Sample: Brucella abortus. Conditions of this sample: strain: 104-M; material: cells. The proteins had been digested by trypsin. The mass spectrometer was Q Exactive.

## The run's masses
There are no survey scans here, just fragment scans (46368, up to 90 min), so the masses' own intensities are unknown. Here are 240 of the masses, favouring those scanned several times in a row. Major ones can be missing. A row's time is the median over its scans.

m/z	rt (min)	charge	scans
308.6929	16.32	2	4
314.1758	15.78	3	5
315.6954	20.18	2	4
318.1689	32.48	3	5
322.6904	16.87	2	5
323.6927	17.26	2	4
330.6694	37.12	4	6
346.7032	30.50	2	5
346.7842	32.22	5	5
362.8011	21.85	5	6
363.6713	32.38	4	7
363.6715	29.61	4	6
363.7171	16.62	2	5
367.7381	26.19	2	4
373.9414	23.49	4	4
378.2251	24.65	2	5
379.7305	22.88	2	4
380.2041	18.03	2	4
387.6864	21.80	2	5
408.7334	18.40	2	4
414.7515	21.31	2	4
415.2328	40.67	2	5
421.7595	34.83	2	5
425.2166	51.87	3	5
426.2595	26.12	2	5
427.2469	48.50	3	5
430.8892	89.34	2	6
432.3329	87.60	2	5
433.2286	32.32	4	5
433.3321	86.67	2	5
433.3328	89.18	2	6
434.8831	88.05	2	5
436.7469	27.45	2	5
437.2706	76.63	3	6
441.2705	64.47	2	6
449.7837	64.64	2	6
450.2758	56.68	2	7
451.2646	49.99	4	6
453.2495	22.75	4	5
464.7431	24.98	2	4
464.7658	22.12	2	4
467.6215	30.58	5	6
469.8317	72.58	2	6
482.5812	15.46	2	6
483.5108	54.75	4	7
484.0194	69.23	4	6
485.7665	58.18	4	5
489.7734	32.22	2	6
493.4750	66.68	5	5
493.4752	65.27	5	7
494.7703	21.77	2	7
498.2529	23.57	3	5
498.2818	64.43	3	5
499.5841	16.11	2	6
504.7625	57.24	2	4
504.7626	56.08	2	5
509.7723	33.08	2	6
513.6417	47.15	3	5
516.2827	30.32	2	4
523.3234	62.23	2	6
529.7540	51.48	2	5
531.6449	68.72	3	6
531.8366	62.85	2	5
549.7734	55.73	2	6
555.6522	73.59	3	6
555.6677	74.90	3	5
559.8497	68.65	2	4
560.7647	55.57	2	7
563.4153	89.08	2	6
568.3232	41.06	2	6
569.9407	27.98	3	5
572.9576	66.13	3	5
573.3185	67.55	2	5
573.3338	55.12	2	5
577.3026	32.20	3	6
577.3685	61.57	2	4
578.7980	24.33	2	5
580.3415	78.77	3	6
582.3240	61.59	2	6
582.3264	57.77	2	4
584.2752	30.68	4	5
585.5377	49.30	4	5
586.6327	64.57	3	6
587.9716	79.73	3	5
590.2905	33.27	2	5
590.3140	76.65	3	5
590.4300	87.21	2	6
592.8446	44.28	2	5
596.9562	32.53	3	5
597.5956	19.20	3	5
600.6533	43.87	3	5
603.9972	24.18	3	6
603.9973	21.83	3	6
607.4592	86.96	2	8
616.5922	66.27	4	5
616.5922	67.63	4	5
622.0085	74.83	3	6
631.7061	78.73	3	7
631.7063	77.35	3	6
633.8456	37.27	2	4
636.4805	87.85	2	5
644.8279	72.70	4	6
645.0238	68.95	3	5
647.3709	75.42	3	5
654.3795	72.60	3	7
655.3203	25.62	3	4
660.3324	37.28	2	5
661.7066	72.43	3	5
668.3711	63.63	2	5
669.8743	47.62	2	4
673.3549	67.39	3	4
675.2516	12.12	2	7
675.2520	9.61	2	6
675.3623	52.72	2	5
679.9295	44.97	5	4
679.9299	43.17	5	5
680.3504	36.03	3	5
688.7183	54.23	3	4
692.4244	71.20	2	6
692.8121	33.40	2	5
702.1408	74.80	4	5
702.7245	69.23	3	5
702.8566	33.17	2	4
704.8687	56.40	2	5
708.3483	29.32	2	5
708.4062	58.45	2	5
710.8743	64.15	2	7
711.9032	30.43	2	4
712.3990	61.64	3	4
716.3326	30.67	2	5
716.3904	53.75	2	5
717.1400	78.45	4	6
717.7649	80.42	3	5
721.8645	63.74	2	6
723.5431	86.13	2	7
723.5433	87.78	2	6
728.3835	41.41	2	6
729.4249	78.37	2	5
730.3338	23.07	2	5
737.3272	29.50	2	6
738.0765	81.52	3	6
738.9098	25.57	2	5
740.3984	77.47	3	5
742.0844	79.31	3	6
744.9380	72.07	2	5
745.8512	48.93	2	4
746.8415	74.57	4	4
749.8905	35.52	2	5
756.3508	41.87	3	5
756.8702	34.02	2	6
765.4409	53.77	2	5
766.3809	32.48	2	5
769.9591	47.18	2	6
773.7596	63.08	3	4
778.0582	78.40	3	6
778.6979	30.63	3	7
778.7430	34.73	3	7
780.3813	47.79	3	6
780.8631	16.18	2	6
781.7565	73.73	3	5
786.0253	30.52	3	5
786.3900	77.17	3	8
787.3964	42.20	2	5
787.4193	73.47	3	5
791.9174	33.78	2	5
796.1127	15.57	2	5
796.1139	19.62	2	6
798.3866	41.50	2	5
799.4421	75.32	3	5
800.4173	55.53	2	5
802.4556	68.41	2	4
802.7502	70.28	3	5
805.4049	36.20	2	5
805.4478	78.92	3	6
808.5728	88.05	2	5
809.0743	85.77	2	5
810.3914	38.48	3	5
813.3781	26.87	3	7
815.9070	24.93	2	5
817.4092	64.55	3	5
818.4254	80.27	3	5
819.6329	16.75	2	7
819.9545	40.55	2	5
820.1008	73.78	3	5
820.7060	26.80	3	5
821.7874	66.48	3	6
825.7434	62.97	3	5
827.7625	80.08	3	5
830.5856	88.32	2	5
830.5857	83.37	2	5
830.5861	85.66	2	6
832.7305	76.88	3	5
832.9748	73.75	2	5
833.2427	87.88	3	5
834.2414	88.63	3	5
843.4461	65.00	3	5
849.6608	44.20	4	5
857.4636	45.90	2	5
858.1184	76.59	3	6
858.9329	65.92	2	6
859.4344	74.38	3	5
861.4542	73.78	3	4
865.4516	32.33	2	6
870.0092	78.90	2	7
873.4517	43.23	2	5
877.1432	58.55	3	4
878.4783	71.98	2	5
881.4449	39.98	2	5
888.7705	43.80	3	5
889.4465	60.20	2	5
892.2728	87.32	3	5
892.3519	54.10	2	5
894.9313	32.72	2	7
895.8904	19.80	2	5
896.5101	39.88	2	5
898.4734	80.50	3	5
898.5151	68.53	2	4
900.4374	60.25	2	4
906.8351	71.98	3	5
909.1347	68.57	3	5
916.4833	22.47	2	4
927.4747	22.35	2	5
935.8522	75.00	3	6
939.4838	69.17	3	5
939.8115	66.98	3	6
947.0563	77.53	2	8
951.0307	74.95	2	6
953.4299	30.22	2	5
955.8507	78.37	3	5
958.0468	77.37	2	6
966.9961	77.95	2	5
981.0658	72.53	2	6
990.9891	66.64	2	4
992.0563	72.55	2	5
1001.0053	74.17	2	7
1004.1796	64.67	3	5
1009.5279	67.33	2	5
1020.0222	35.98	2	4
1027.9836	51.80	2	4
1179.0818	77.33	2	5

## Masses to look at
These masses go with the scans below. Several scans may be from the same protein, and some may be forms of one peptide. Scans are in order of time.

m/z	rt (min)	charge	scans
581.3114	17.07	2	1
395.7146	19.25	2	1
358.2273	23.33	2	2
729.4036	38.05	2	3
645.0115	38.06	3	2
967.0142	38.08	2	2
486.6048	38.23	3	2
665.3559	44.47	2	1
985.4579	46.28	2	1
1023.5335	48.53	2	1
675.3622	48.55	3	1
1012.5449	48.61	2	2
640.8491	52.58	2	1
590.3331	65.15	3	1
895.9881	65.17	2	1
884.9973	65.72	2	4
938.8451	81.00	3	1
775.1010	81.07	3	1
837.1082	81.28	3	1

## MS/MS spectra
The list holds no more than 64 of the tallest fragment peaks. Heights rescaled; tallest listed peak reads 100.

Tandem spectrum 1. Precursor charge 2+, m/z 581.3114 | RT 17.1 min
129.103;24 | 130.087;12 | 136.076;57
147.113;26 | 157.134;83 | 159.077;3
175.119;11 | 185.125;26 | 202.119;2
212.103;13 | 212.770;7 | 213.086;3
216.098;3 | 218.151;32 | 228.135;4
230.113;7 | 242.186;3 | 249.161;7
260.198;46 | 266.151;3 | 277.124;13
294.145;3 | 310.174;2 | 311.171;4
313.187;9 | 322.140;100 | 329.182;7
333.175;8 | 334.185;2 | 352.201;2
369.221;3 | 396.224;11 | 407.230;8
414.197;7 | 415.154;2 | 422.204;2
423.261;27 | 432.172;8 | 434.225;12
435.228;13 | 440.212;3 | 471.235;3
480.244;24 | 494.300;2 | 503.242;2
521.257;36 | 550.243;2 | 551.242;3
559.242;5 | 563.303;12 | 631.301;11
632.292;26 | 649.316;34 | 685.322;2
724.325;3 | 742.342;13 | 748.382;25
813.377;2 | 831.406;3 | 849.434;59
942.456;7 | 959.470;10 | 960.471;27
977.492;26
Proposed peptide: AIQTVQSTDAK
Assignment confidence: 0.99
Source protein: Electron transfer flavoprotein subunit alpha (etfA, Q57AT4)
Annotation:
  147.11 y1
  218.15 y2
  333.18 y3
  434.23 y4
  521.26 y5
  649.32 y6
  748.38 y7
  849.43 y8
  977.49 y9
  313.19 b3
  129.10 y1-H2O
  130.09 y1-NH3
  503.24 y5-H2O
  631.30 y6-H2O
  632.29 y6-NH3
  960.47 y9-NH3
  480.24 y9-H2O++
  396.22 b4-H2O
  157.13 a2
  202.12 internal QT-CO
  212.10 internal QT-H2O
  216.10 internal QS
  228.14 internal VQ
  230.11 internal QT
  311.17 internal QTV-H2O
  329.18 internal QTV
  432.17 internal QSTD

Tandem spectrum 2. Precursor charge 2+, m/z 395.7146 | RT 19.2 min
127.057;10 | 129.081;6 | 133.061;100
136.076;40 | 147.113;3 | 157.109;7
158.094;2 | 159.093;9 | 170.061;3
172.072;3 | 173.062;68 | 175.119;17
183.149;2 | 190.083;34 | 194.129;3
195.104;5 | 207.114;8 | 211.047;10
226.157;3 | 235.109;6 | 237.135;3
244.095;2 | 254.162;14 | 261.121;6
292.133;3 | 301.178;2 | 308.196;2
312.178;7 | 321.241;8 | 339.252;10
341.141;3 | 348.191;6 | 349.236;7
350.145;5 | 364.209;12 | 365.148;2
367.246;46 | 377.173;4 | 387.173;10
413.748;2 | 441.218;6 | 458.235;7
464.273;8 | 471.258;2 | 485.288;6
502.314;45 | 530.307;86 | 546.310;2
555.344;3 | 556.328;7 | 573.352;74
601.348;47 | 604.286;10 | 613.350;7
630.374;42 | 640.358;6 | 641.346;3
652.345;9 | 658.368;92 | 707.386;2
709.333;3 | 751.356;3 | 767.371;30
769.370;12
Proposed peptide: RPIYAGN
Assignment confidence: 0.95
Source protein: Electron transfer flavoprotein subunit alpha (etfA, Q57AT4)
Annotation:
  133.06 y1
  190.08 y2
  261.12 y3
  254.16 b2
  367.25 b3
  530.31 b4
  601.35 b5
  301.18 b5++
  658.37 b6
  172.07 y2-H2O
  244.10 y3-NH3
  237.14 b2-NH3
  349.24 b3-H2O
  640.36 b6-H2O
  641.35 b6-NH3
  339.25 a3
  502.31 a4
  573.35 a5
  630.37 a6
  207.11 internal YA-CO
  235.11 internal YA
  348.19 internal IYA
  136.08 imm(Y)

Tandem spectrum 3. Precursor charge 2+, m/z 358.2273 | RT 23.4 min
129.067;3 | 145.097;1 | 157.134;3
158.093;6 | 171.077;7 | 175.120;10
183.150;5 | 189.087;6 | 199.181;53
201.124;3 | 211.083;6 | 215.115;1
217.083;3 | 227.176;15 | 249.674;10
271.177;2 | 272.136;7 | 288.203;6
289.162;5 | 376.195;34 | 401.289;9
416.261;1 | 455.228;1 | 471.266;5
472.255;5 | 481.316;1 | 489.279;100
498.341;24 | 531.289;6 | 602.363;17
Proposed peptide: IIISGGR
Assignment confidence: 0.99
Source protein: Electron transfer flavoprotein subunit alpha (etfA, Q57AT4)
Annotation:
  175.12 y1
  289.16 y3
  376.20 y4
  489.28 y5
  602.36 y6
  227.18 b2
  158.09 y1-NH3
  215.12 y2-NH3
  272.14 y3-NH3
  471.27 y5-H2O
  472.26 y5-NH3
  199.18 a2
  201.12 internal IS

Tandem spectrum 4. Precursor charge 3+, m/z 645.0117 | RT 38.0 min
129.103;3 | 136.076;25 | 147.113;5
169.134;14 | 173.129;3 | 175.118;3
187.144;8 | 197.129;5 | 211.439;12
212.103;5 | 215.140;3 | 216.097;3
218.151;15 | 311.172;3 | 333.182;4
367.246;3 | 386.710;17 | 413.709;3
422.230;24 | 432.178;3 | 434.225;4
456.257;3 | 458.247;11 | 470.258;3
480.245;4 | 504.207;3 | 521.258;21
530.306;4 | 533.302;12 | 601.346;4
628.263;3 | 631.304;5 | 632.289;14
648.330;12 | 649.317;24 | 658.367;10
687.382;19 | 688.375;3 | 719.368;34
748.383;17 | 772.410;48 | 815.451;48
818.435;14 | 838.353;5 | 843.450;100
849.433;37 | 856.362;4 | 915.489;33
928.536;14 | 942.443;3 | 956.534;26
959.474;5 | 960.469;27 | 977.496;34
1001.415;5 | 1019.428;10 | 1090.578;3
Against scan 1, this peptide measures about 771.41 Da heavier. The peaks in common include that scan's y2, y3, y4, y5, y6, y7, y8 and y9.
Proposed peptide: RPIYAGNAIQTVQSTDAK
Assignment confidence: 0.99
Source protein: Electron transfer flavoprotein subunit alpha (etfA, Q57AT4)
Annotation:
  147.11 y1
  218.15 y2
  333.18 y3
  434.23 y4
  521.26 y5
  649.32 y6
  748.38 y7
  849.43 y8
  977.50 y9
  1090.58 y10
  367.25 b3
  530.31 b4
  601.35 b5
  658.37 b6
  772.41 b7
  386.71 b7++
  843.45 b8
  422.23 b8++
  956.53 b9
  129.10 y1-H2O
  631.30 y6-H2O
  632.29 y6-NH3
  959.47 y9-H2O
  960.47 y9-NH3
  480.25 y9-H2O++
  175.12 b3-H2O++
  470.26 b9-NH3++
  815.45 a8
  928.54 a9
  216.10 internal QS
  136.08 imm(Y)
Likely also present: MPHSASTGSYPVADSLSAR (3+, m/z 645.31): y5 533.30, y6 648.33, y7 719.37, y8 818.44, b9 856.36, y9 915.49, b10 1019.43

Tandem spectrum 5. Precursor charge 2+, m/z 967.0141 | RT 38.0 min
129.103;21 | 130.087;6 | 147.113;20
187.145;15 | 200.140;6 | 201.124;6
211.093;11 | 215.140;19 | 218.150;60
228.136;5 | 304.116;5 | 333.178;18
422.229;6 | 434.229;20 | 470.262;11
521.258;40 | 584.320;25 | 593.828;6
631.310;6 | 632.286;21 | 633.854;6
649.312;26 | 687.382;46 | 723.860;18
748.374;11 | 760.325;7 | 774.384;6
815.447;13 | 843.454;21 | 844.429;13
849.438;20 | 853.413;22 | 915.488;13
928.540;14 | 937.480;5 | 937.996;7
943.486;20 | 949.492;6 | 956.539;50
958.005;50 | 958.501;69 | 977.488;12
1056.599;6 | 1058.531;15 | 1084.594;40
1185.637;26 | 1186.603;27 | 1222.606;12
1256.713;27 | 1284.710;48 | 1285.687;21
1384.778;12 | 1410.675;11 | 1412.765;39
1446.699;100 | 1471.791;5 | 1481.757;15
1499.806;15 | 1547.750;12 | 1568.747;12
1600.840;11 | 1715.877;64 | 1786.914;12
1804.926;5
The same neutral mass as scan 4, in a different charge state and at about the same time. Shared peaks include scan 4's y2, y3, y4, y5, y6, y7, y8 and y9.
Proposed peptide: RPIYAGNAIQTVQSTDAK
Assignment confidence: 0.99
Source protein: Electron transfer flavoprotein subunit alpha (etfA, Q57AT4)
Annotation:
  147.11 y1
  218.15 y2
  333.18 y3
  434.23 y4
  521.26 y5
  649.31 y6
  748.37 y7
  849.44 y8
  977.49 y9
  843.45 b8
  956.54 b9
  1084.59 b10
  1185.64 b11
  1284.71 b12
  1412.77 b13
  1499.81 b14
  1600.84 b15
  1715.88 b16
  1786.91 b17
  129.10 y1-H2O
  130.09 y1-NH3
  200.14 y2-H2O
  201.12 y2-NH3
  631.31 y6-H2O
  632.29 y6-NH3
  584.32 b5-NH3
  470.26 b9-NH3++
  633.85 b12-H2O++
  928.54 a9
  1056.60 a10
  1256.71 a12
  1384.78 a13
  958.01 parent-H2O++
  958.50 parent-NH3++
  228.14 internal VQ
  304.12 internal STD
Likely also present: TIATTPYQDQQPGTSGLR (2+, m/z 967.49): b2 215.14, y7 687.38, y10 1058.53, y13 1446.70, y14 1547.75

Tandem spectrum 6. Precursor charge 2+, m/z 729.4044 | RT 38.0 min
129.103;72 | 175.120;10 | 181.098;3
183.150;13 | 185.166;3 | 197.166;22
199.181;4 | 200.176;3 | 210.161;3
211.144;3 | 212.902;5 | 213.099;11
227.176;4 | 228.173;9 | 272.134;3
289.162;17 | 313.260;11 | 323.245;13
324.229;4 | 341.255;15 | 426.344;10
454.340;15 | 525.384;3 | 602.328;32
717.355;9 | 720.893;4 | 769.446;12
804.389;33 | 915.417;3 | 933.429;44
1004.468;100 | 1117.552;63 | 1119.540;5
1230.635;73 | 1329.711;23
Proposed peptide: KVLLAESDALENR
Assignment confidence: 0.99
Source protein: Electron transfer flavoprotein subunit alpha (etfA, Q57AT4)
Annotation:
  175.12 y1
  289.16 y2
  602.33 y5
  717.36 y6
  804.39 y7
  933.43 y8
  1004.47 y9
  1117.55 y10
  1230.64 y11
  1329.71 y12
  228.17 b2
  341.26 b3
  454.34 b4
  525.38 b5
  272.13 y2-NH3
  915.42 y8-H2O
  210.16 b2-H2O
  211.14 b2-NH3
  323.25 b3-H2O
  324.23 b3-NH3
  200.18 a2
  313.26 a3
  426.34 a4
  720.89 parent-NH3++
  199.18 internal LL-CO
  227.18 internal LL

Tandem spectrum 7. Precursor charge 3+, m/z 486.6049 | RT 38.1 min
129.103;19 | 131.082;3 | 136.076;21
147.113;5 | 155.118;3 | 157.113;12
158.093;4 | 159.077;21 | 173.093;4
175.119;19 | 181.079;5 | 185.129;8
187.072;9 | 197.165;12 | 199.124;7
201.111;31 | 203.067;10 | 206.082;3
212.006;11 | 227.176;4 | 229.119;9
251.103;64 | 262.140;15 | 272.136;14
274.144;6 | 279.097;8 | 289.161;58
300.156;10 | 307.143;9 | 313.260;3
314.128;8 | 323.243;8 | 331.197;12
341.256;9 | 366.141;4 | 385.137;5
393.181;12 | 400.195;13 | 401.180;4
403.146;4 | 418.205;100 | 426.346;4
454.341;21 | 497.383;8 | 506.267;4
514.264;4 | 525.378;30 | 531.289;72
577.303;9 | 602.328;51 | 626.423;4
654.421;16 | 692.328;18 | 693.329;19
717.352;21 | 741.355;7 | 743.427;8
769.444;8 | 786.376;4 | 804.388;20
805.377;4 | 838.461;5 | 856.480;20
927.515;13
Same neutral mass as scan 6, at another charge and at about the same time. The peaks in common include scan 6's b3, b4, b5, y1, y2, y5, y6 and y7.
Proposed peptide: KVLLAESDALENR
Assignment confidence: 0.99
Source protein: Electron transfer flavoprotein subunit alpha (etfA, Q57AT4)
Annotation:
  175.12 y1
  289.16 y2
  418.21 y3
  531.29 y4
  602.33 y5
  717.35 y6
  804.39 y7
  341.26 b3
  454.34 b4
  525.38 b5
  654.42 b6
  856.48 b8
  927.52 b9
  158.09 y1-NH3
  272.14 y2-NH3
  400.20 y3-H2O
  401.18 y3-NH3
  514.26 y4-NH3
  786.38 y7-H2O
  323.24 b3-H2O
  838.46 b8-H2O
  313.26 a3
  426.35 a4
  497.38 a5
  626.42 a6
  159.08 internal DA-CO
  185.13 internal LA
  187.07 internal DA
  203.07 internal SD
  227.18 internal LL
  300.16 internal DAL
  403.15 internal AESD
Likely also present: DYDALMDK (2+, m/z 485.71): y1 147.11, y2 262.14, b2 279.10, y3 393.18, y4 506.27, y5 577.30, y6 692.33

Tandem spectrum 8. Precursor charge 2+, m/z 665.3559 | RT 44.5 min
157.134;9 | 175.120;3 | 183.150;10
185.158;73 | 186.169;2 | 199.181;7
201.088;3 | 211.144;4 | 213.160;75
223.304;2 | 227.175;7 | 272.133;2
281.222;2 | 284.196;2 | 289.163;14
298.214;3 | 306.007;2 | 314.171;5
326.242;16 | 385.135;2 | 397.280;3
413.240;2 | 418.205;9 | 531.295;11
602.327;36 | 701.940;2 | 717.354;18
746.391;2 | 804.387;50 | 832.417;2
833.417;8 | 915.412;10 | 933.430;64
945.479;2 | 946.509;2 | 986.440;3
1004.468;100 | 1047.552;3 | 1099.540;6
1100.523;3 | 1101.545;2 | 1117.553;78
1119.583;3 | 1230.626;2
Against scan 7, this peptide measures about 128.10 Da lighter. Shared peaks include that scan's y1, y2, y3, y4, y5, y6 and y7. Moved by the same mass: that scan's b3 to 213.16 (b2 here), b4 to 326.24 (b3 here), b5 to 397.28 (b4 here).
Proposed peptide: VLLAESDALENR
Assignment confidence: 0.99
Source protein: Electron transfer flavoprotein subunit alpha (etfA, Q57AT4)
Annotation:
  175.12 y1
  289.16 y2
  418.21 y3
  531.30 y4
  602.33 y5
  717.35 y6
  804.39 y7
  933.43 y8
  1004.47 y9
  1117.55 y10
  1230.63 y11
  213.16 b2
  326.24 b3
  397.28 b4
  272.13 y2-NH3
  915.41 y8-H2O
  1099.54 y10-H2O
  1100.52 y10-NH3
  199.18 internal LL-CO
  201.09 internal AE
  227.18 internal LL
  298.21 internal LLA
  314.17 internal LAE

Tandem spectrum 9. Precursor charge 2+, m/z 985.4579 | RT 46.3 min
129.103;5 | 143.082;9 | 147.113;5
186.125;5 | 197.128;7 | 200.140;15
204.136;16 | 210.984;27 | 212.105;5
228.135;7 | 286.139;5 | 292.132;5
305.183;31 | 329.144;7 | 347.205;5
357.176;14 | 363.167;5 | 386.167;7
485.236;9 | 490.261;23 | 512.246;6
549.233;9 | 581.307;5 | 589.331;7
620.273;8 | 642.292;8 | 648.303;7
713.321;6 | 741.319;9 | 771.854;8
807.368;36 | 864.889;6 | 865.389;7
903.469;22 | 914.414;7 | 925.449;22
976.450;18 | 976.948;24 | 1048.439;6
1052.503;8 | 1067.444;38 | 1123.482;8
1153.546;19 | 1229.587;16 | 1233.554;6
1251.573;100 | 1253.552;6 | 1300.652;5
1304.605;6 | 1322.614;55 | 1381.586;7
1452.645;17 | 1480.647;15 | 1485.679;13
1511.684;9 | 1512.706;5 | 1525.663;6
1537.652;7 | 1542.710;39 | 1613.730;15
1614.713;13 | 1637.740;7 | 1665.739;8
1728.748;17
Proposed peptide: AAVDAGYAPNDWQVGQTGK plus a sodium ion in place of a proton (+21.982 Da), site not determined
Assignment confidence: 0.90
Source protein: Electron transfer flavoprotein subunit alpha (etfA, Q57AT4)
Annotation:
  147.11 y1
  204.14 y2
  305.18 y3
  490.26 y5
  589.33 y6
  903.47 y8
  1251.57 y11
  1322.61 y12
  1485.68 y13
  1542.71 y14
  771.85 y14++
  1613.73 y15
  807.37 y15++
  1728.75 y16
  864.89 y16++
  914.41 y17++
  143.08 b2
  357.18 b4
  485.24 b6
  648.30 b7
  1067.44 b11
  1381.59 b13
  1480.65 b14
  1537.65 b15
  1665.74 b16
  129.10 y1-H2O
  186.13 y2-H2O
  1233.55 y11-H2O
  1304.61 y12-H2O
  1525.66 y14-NH3
  1637.74 a16
  976.45 parent-H2O++
  976.95 parent-NH3++
  200.14 internal QV-CO
  212.11 internal PN
  228.14 internal QV
  286.14 internal AVD
  292.13 internal AGY
  363.17 internal AGYA
  865.39 y16++ M+1

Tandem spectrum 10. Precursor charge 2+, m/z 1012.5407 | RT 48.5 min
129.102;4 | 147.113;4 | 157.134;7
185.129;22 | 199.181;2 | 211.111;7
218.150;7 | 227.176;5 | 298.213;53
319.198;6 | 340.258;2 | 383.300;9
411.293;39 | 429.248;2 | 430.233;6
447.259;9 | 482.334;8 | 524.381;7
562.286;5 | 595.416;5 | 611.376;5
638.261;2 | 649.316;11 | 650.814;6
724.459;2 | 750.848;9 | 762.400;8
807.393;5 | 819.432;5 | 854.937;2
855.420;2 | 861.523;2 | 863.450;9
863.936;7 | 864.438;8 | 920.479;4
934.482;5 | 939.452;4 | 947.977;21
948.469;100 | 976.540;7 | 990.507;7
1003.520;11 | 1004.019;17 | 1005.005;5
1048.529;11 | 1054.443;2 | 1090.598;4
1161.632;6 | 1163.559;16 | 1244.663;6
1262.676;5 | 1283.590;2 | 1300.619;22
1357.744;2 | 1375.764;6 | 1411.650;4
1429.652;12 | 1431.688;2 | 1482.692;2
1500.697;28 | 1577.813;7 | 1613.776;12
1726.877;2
Proposed peptide: AILLIAEHDNATLSDQTAK
Assignment confidence: 0.99
Source protein: Electron transfer flavoprotein subunit alpha (etfA, Q57AT4)
Annotation:
  147.11 y1
  218.15 y2
  319.20 y3
  447.26 y4
  562.29 y5
  649.32 y6
  762.40 y7
  863.45 y8
  934.48 y9
  1048.53 y10
  1163.56 y11
  1300.62 y12
  650.81 y12++
  1429.65 y13
  1500.70 y14
  750.85 y14++
  1613.78 y15
  807.39 y15++
  1726.88 y16
  863.94 y16++
  920.48 y17++
  185.13 b2
  298.21 b3
  411.29 b4
  524.38 b5
  595.42 b6
  724.46 b7
  861.52 b8
  976.54 b9
  1090.60 b10
  1161.63 b11
  1262.68 b12
  1375.76 b13
  1577.81 b15
  129.10 y1-H2O
  429.25 y4-H2O
  430.23 y4-NH3
  1283.59 y12-NH3
  1411.65 y13-H2O
  1482.69 y14-H2O
  854.94 y16-H2O++
  855.42 y16-NH3++
  1244.66 b12-H2O
  1357.74 b13-H2O
  157.13 a2
  383.30 a4
  1003.52 parent-H2O++
  1004.02 parent-NH3++
  199.18 internal IL-CO
  227.18 internal IL
  340.26 internal ILL
  864.44 y16++ M+1

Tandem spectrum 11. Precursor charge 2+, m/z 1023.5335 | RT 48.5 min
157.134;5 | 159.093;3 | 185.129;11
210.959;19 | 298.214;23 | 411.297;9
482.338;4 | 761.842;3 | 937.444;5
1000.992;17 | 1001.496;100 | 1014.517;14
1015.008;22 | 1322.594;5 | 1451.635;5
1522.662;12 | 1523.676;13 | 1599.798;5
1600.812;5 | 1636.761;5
Proposed peptide: AILLIAEHDNATLSDQTAK + a sodium ion in place of a proton (+21.982 Da) (site open)
Assignment confidence: 0.40
Source protein: Electron transfer flavoprotein subunit alpha (etfA, Q57AT4), if the peptide is right
Annotation:
  1322.59 y12
  1451.64 y13
  1522.66 y14
  761.84 y14++
  185.13 b2
  298.21 b3
  411.30 b4
  1599.80 b15
  157.13 a2
  1014.52 parent-H2O++
  1015.01 parent-NH3++
  1523.68 y14 M+1
  1600.81 b15 M+1

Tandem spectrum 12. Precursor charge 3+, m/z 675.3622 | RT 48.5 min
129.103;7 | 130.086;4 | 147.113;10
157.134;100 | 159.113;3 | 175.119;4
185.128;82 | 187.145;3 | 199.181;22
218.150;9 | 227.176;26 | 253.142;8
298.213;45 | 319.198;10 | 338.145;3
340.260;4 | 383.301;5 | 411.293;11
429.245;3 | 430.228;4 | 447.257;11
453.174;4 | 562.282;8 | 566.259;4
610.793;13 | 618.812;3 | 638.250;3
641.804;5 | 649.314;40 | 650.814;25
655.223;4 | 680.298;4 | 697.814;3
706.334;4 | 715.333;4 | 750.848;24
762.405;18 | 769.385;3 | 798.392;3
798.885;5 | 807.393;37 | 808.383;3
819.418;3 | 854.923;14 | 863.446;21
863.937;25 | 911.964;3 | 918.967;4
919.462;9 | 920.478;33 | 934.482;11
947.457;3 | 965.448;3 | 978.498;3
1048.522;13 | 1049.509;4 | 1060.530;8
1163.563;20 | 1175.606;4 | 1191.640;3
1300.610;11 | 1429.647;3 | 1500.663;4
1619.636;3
Same neutral mass as scan 10, in a different charge state and at about the same time. The peaks in common include that scan's y11, y12, y12++, y13, y14++, y15++, y16++ and y17++.
Proposed peptide: AILLIAEHDNATLSDQTAK
Assignment confidence: 0.99
Source protein: Electron transfer flavoprotein subunit alpha (etfA, Q57AT4)
Annotation:
  147.11 y1
  218.15 y2
  319.20 y3
  447.26 y4
  562.28 y5
  649.31 y6
  762.41 y7
  863.45 y8
  934.48 y9
  1048.52 y10
  1163.56 y11
  1300.61 y12
  650.81 y12++
  1429.65 y13
  715.33 y13++
  750.85 y14++
  807.39 y15++
  863.94 y16++
  920.48 y17++
  185.13 b2
  298.21 b3
  411.29 b4
  129.10 y1-H2O
  130.09 y1-NH3
  429.25 y4-H2O
  430.23 y4-NH3
  641.80 y12-H2O++
  706.33 y13-H2O++
  798.39 y15-H2O++
  798.89 y15-NH3++
  854.92 y16-H2O++
  911.96 y17-NH3++
  157.13 a2
  383.30 a4
  199.18 internal IL-CO
  227.18 internal IL
  338.15 internal AEH
  340.26 internal ILL
  453.17 internal AEHD

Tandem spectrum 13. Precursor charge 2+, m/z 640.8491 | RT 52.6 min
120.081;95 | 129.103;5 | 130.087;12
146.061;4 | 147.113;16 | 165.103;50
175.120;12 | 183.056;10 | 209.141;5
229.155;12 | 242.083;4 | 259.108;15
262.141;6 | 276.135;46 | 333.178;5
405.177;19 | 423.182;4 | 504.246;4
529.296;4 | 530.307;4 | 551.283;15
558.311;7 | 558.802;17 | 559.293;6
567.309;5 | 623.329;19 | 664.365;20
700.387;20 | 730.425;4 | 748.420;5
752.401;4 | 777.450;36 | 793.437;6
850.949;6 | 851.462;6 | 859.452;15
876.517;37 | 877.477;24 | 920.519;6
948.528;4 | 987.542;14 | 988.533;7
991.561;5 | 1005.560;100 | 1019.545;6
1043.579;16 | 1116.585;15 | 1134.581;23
Proposed peptide: unassigned

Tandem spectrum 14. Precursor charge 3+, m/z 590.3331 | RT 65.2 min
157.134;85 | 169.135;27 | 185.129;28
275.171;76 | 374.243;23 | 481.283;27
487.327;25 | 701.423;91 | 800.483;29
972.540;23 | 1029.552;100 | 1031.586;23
Proposed peptide: ALTAAAQIGGDVDVLVAGK
Assignment confidence: 0.90
Source protein: Electron transfer flavoprotein subunit alpha (etfA, Q57AT4)
Annotation:
  275.17 y3
  374.24 y4
  487.33 y5
  701.42 y7
  800.48 y8
  972.54 y10
  1029.55 y11
  185.13 b2
  481.28 b6-H2O
  157.13 a2

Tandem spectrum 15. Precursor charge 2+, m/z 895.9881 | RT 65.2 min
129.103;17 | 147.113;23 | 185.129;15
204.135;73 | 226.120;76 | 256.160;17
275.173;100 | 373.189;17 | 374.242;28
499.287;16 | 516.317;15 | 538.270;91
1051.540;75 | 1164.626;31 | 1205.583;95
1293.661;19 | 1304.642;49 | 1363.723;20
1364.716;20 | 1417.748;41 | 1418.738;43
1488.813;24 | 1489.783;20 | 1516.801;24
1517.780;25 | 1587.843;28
Relative to scan 14, the neutral mass is about 21.98 Da heavier. The peaks in common include that scan's b2, y3 and y4. Shifted by that mass: that scan's y11 to 1051.54.
Proposed peptide: ALTAAAQIGGDVDVLVAGK, carrying a sodium ion in place of a proton (+21.982 Da) at an undetermined site
Assignment confidence: 0.90
Source protein: Electron transfer flavoprotein subunit alpha (etfA, Q57AT4)
Annotation:
  147.11 y1
  204.14 y2
  275.17 y3
  374.24 y4
  1051.54 y11
  1164.63 y12
  1363.72 y14
  185.13 b2
  499.29 b6
  1205.58 b13
  1304.64 b14
  1417.75 b15
  1516.80 b16
  1587.84 b17
  129.10 y1-H2O
  1488.81 a16
  1364.72 y14 M+1

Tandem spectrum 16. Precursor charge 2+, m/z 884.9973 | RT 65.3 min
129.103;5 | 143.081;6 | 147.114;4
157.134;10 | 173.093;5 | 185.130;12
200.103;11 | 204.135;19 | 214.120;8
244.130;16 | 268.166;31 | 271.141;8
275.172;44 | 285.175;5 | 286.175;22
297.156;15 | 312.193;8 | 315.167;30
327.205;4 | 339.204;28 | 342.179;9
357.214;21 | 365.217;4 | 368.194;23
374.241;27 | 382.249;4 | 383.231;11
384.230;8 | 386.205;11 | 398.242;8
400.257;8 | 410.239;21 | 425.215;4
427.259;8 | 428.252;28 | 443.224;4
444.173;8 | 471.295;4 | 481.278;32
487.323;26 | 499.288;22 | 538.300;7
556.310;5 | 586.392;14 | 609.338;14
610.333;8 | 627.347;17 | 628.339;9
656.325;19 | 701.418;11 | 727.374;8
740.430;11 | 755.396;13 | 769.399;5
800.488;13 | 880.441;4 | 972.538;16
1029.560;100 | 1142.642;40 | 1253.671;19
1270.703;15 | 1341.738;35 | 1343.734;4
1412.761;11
The same neutral mass as scan 14, at another charge and at about the same time. Recurring here: scan 14's b2, y3, y4, y5, y7, y8, y10 and y11.
Proposed peptide: ALTAAAQIGGDVDVLVAGK
Assignment confidence: 0.99
Source protein: Electron transfer flavoprotein subunit alpha (etfA, Q57AT4)
Annotation:
  147.11 y1
  204.14 y2
  275.17 y3
  374.24 y4
  487.32 y5
  586.39 y6
  701.42 y7
  800.49 y8
  972.54 y10
  1029.56 y11
  1142.64 y12
  1270.70 y13
  1341.74 y14
  185.13 b2
  286.18 b3
  357.21 b4
  428.25 b5
  499.29 b6
  627.35 b7
  740.43 b8
  129.10 y1-H2O
  1253.67 y13-NH3
  268.17 b3-H2O
  339.20 b4-H2O
  410.24 b5-H2O
  481.28 b6-H2O
  609.34 b7-H2O
  157.13 a2
  400.26 a5
  471.30 a6
  143.08 internal AA
  173.09 internal TA
  200.10 internal AQ
  214.12 internal AAA
  244.13 internal TAA
  271.14 internal AAQ
  315.17 internal TAAA
  342.18 internal AAAQ

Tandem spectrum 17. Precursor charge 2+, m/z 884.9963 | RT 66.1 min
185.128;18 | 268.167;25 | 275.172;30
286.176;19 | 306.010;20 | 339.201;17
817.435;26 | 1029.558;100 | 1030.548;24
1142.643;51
Same neutral mass as scan 14, in a different charge state. Shared peaks include that scan's b2, y3 and y11.
Proposed peptide: ALTAAAQIGGDVDVLVAGK
Assignment confidence: 0.90
Source protein: Electron transfer flavoprotein subunit alpha (etfA, Q57AT4)
Annotation:
  275.17 y3
  1029.56 y11
  1142.64 y12
  185.13 b2
  286.18 b3
  268.17 b3-H2O
  339.20 b4-H2O

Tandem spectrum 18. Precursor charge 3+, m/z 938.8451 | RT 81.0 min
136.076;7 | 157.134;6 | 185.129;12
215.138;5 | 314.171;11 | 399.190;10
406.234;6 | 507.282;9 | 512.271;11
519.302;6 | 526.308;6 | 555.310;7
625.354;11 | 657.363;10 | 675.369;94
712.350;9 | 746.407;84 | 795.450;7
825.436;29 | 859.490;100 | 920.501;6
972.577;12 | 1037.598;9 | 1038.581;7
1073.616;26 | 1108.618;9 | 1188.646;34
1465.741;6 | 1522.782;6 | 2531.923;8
Proposed peptide: LAEPTAELIVALAGNYDTIIAPATTSAK
Assignment confidence: 0.99
Source protein: Electron transfer flavoprotein subunit alpha (etfA, Q57AT4)
Annotation:
  406.23 y4
  507.28 y5
  675.37 y7
  746.41 y8
  859.49 y9
  972.58 y10
  1073.62 y11
  1188.65 y12
  1465.74 y14
  1522.78 y15
  185.13 b2
  314.17 b3
  512.27 b5
  712.35 b7
  825.44 b8
  1037.60 b10
  1108.62 b11
  657.36 y7-H2O
  920.50 b9-H2O
  157.13 a2
  215.14 internal TI
  399.19 internal AEPT
  625.35 internal PTAELI
  136.08 imm(Y)

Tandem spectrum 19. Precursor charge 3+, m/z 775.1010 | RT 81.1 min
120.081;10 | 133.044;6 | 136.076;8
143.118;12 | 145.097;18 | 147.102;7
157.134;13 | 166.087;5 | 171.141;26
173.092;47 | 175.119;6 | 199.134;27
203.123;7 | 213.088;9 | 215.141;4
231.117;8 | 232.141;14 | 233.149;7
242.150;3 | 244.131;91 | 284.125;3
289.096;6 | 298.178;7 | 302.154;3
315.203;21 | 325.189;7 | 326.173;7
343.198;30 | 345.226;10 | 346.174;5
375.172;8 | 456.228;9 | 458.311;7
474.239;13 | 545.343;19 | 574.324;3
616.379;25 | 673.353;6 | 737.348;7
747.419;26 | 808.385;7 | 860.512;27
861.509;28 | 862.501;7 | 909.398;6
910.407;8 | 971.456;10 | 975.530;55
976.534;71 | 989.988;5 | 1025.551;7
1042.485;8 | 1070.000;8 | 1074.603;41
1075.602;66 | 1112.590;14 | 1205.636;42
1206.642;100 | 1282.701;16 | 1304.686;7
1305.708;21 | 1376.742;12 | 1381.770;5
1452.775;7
Proposed peptide: VVAPDLYIAVGISGAIQHLAGMK
Assignment confidence: 0.60
Source protein: Electron transfer flavoprotein subunit alpha (etfA, Q57AT4), if the peptide is right
Annotation:
  1025.55 y10
  1112.59 y11
  1282.70 y13
  1381.77 y14
  1452.78 y15
  136.08 imm(Y)

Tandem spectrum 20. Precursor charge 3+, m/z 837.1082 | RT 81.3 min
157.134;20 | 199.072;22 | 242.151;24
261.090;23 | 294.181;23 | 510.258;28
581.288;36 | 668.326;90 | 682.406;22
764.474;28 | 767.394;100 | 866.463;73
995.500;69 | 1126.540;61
Proposed peptide: VAALLDVMQLSEIMEVVSADTFK
Assignment confidence: 0.90
Source protein: Electron transfer flavoprotein subunit alpha (etfA, Q57AT4)
Annotation:
  294.18 y2
  510.26 y4
  581.29 y5
  668.33 y6
  767.39 y7
  866.46 y8
  995.50 y9
  1126.54 y10
  242.15 b3
  682.41 b7
  261.09 internal ME

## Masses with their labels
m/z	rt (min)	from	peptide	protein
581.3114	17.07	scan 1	AIQTVQSTDAK	etfA
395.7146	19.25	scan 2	RPIYAGN	etfA
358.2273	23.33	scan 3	IIISGGR	etfA
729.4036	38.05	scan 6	KVLLAESDALENR	etfA
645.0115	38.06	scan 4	RPIYAGNAIQTVQSTDAK	etfA
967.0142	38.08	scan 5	RPIYAGNAIQTVQSTDAK	etfA
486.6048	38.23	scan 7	KVLLAESDALENR	etfA
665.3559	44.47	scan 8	VLLAESDALENR	etfA
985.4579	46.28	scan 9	AAVDAGYAPNDWQVGQTGK with a sodium ion in place of a proton (+21.982 Da) (unlocalised)	etfA
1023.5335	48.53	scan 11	AILLIAEHDNATLSDQTAK with a sodium ion in place of a proton (+21.982 Da); the site is not settled (only a guess)	etfA, if the peptide is right
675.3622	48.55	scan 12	AILLIAEHDNATLSDQTAK	etfA
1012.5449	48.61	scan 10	AILLIAEHDNATLSDQTAK	etfA
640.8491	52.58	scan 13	unknown	-
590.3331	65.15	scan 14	ALTAAAQIGGDVDVLVAGK	etfA
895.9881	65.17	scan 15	ALTAAAQIGGDVDVLVAGK with a sodium ion in place of a proton (+21.982 Da); the site is not settled	etfA
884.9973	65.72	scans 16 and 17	ALTAAAQIGGDVDVLVAGK	etfA
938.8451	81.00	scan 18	LAEPTAELIVALAGNYDTIIAPATTSAK	etfA
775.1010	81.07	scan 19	VVAPDLYIAVGISGAIQHLAGMK (uncertain)	etfA, if the peptide is right
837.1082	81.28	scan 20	VAALLDVMQLSEIMEVVSADTFK	etfA

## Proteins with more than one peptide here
- Scans 1, 2, 3, 4, 5, 6, 7, 8, 9, 10, 12, 14, 15, 16, 17, 18 and 20: 11 peptides of Electron transfer flavoprotein subunit alpha (etfA, Q57AT4). These scans cover residues 2-39, 56-96, 102-142, 195-201 and 229-247 of its 309 residues. Scans 11 and 19 may belong here too.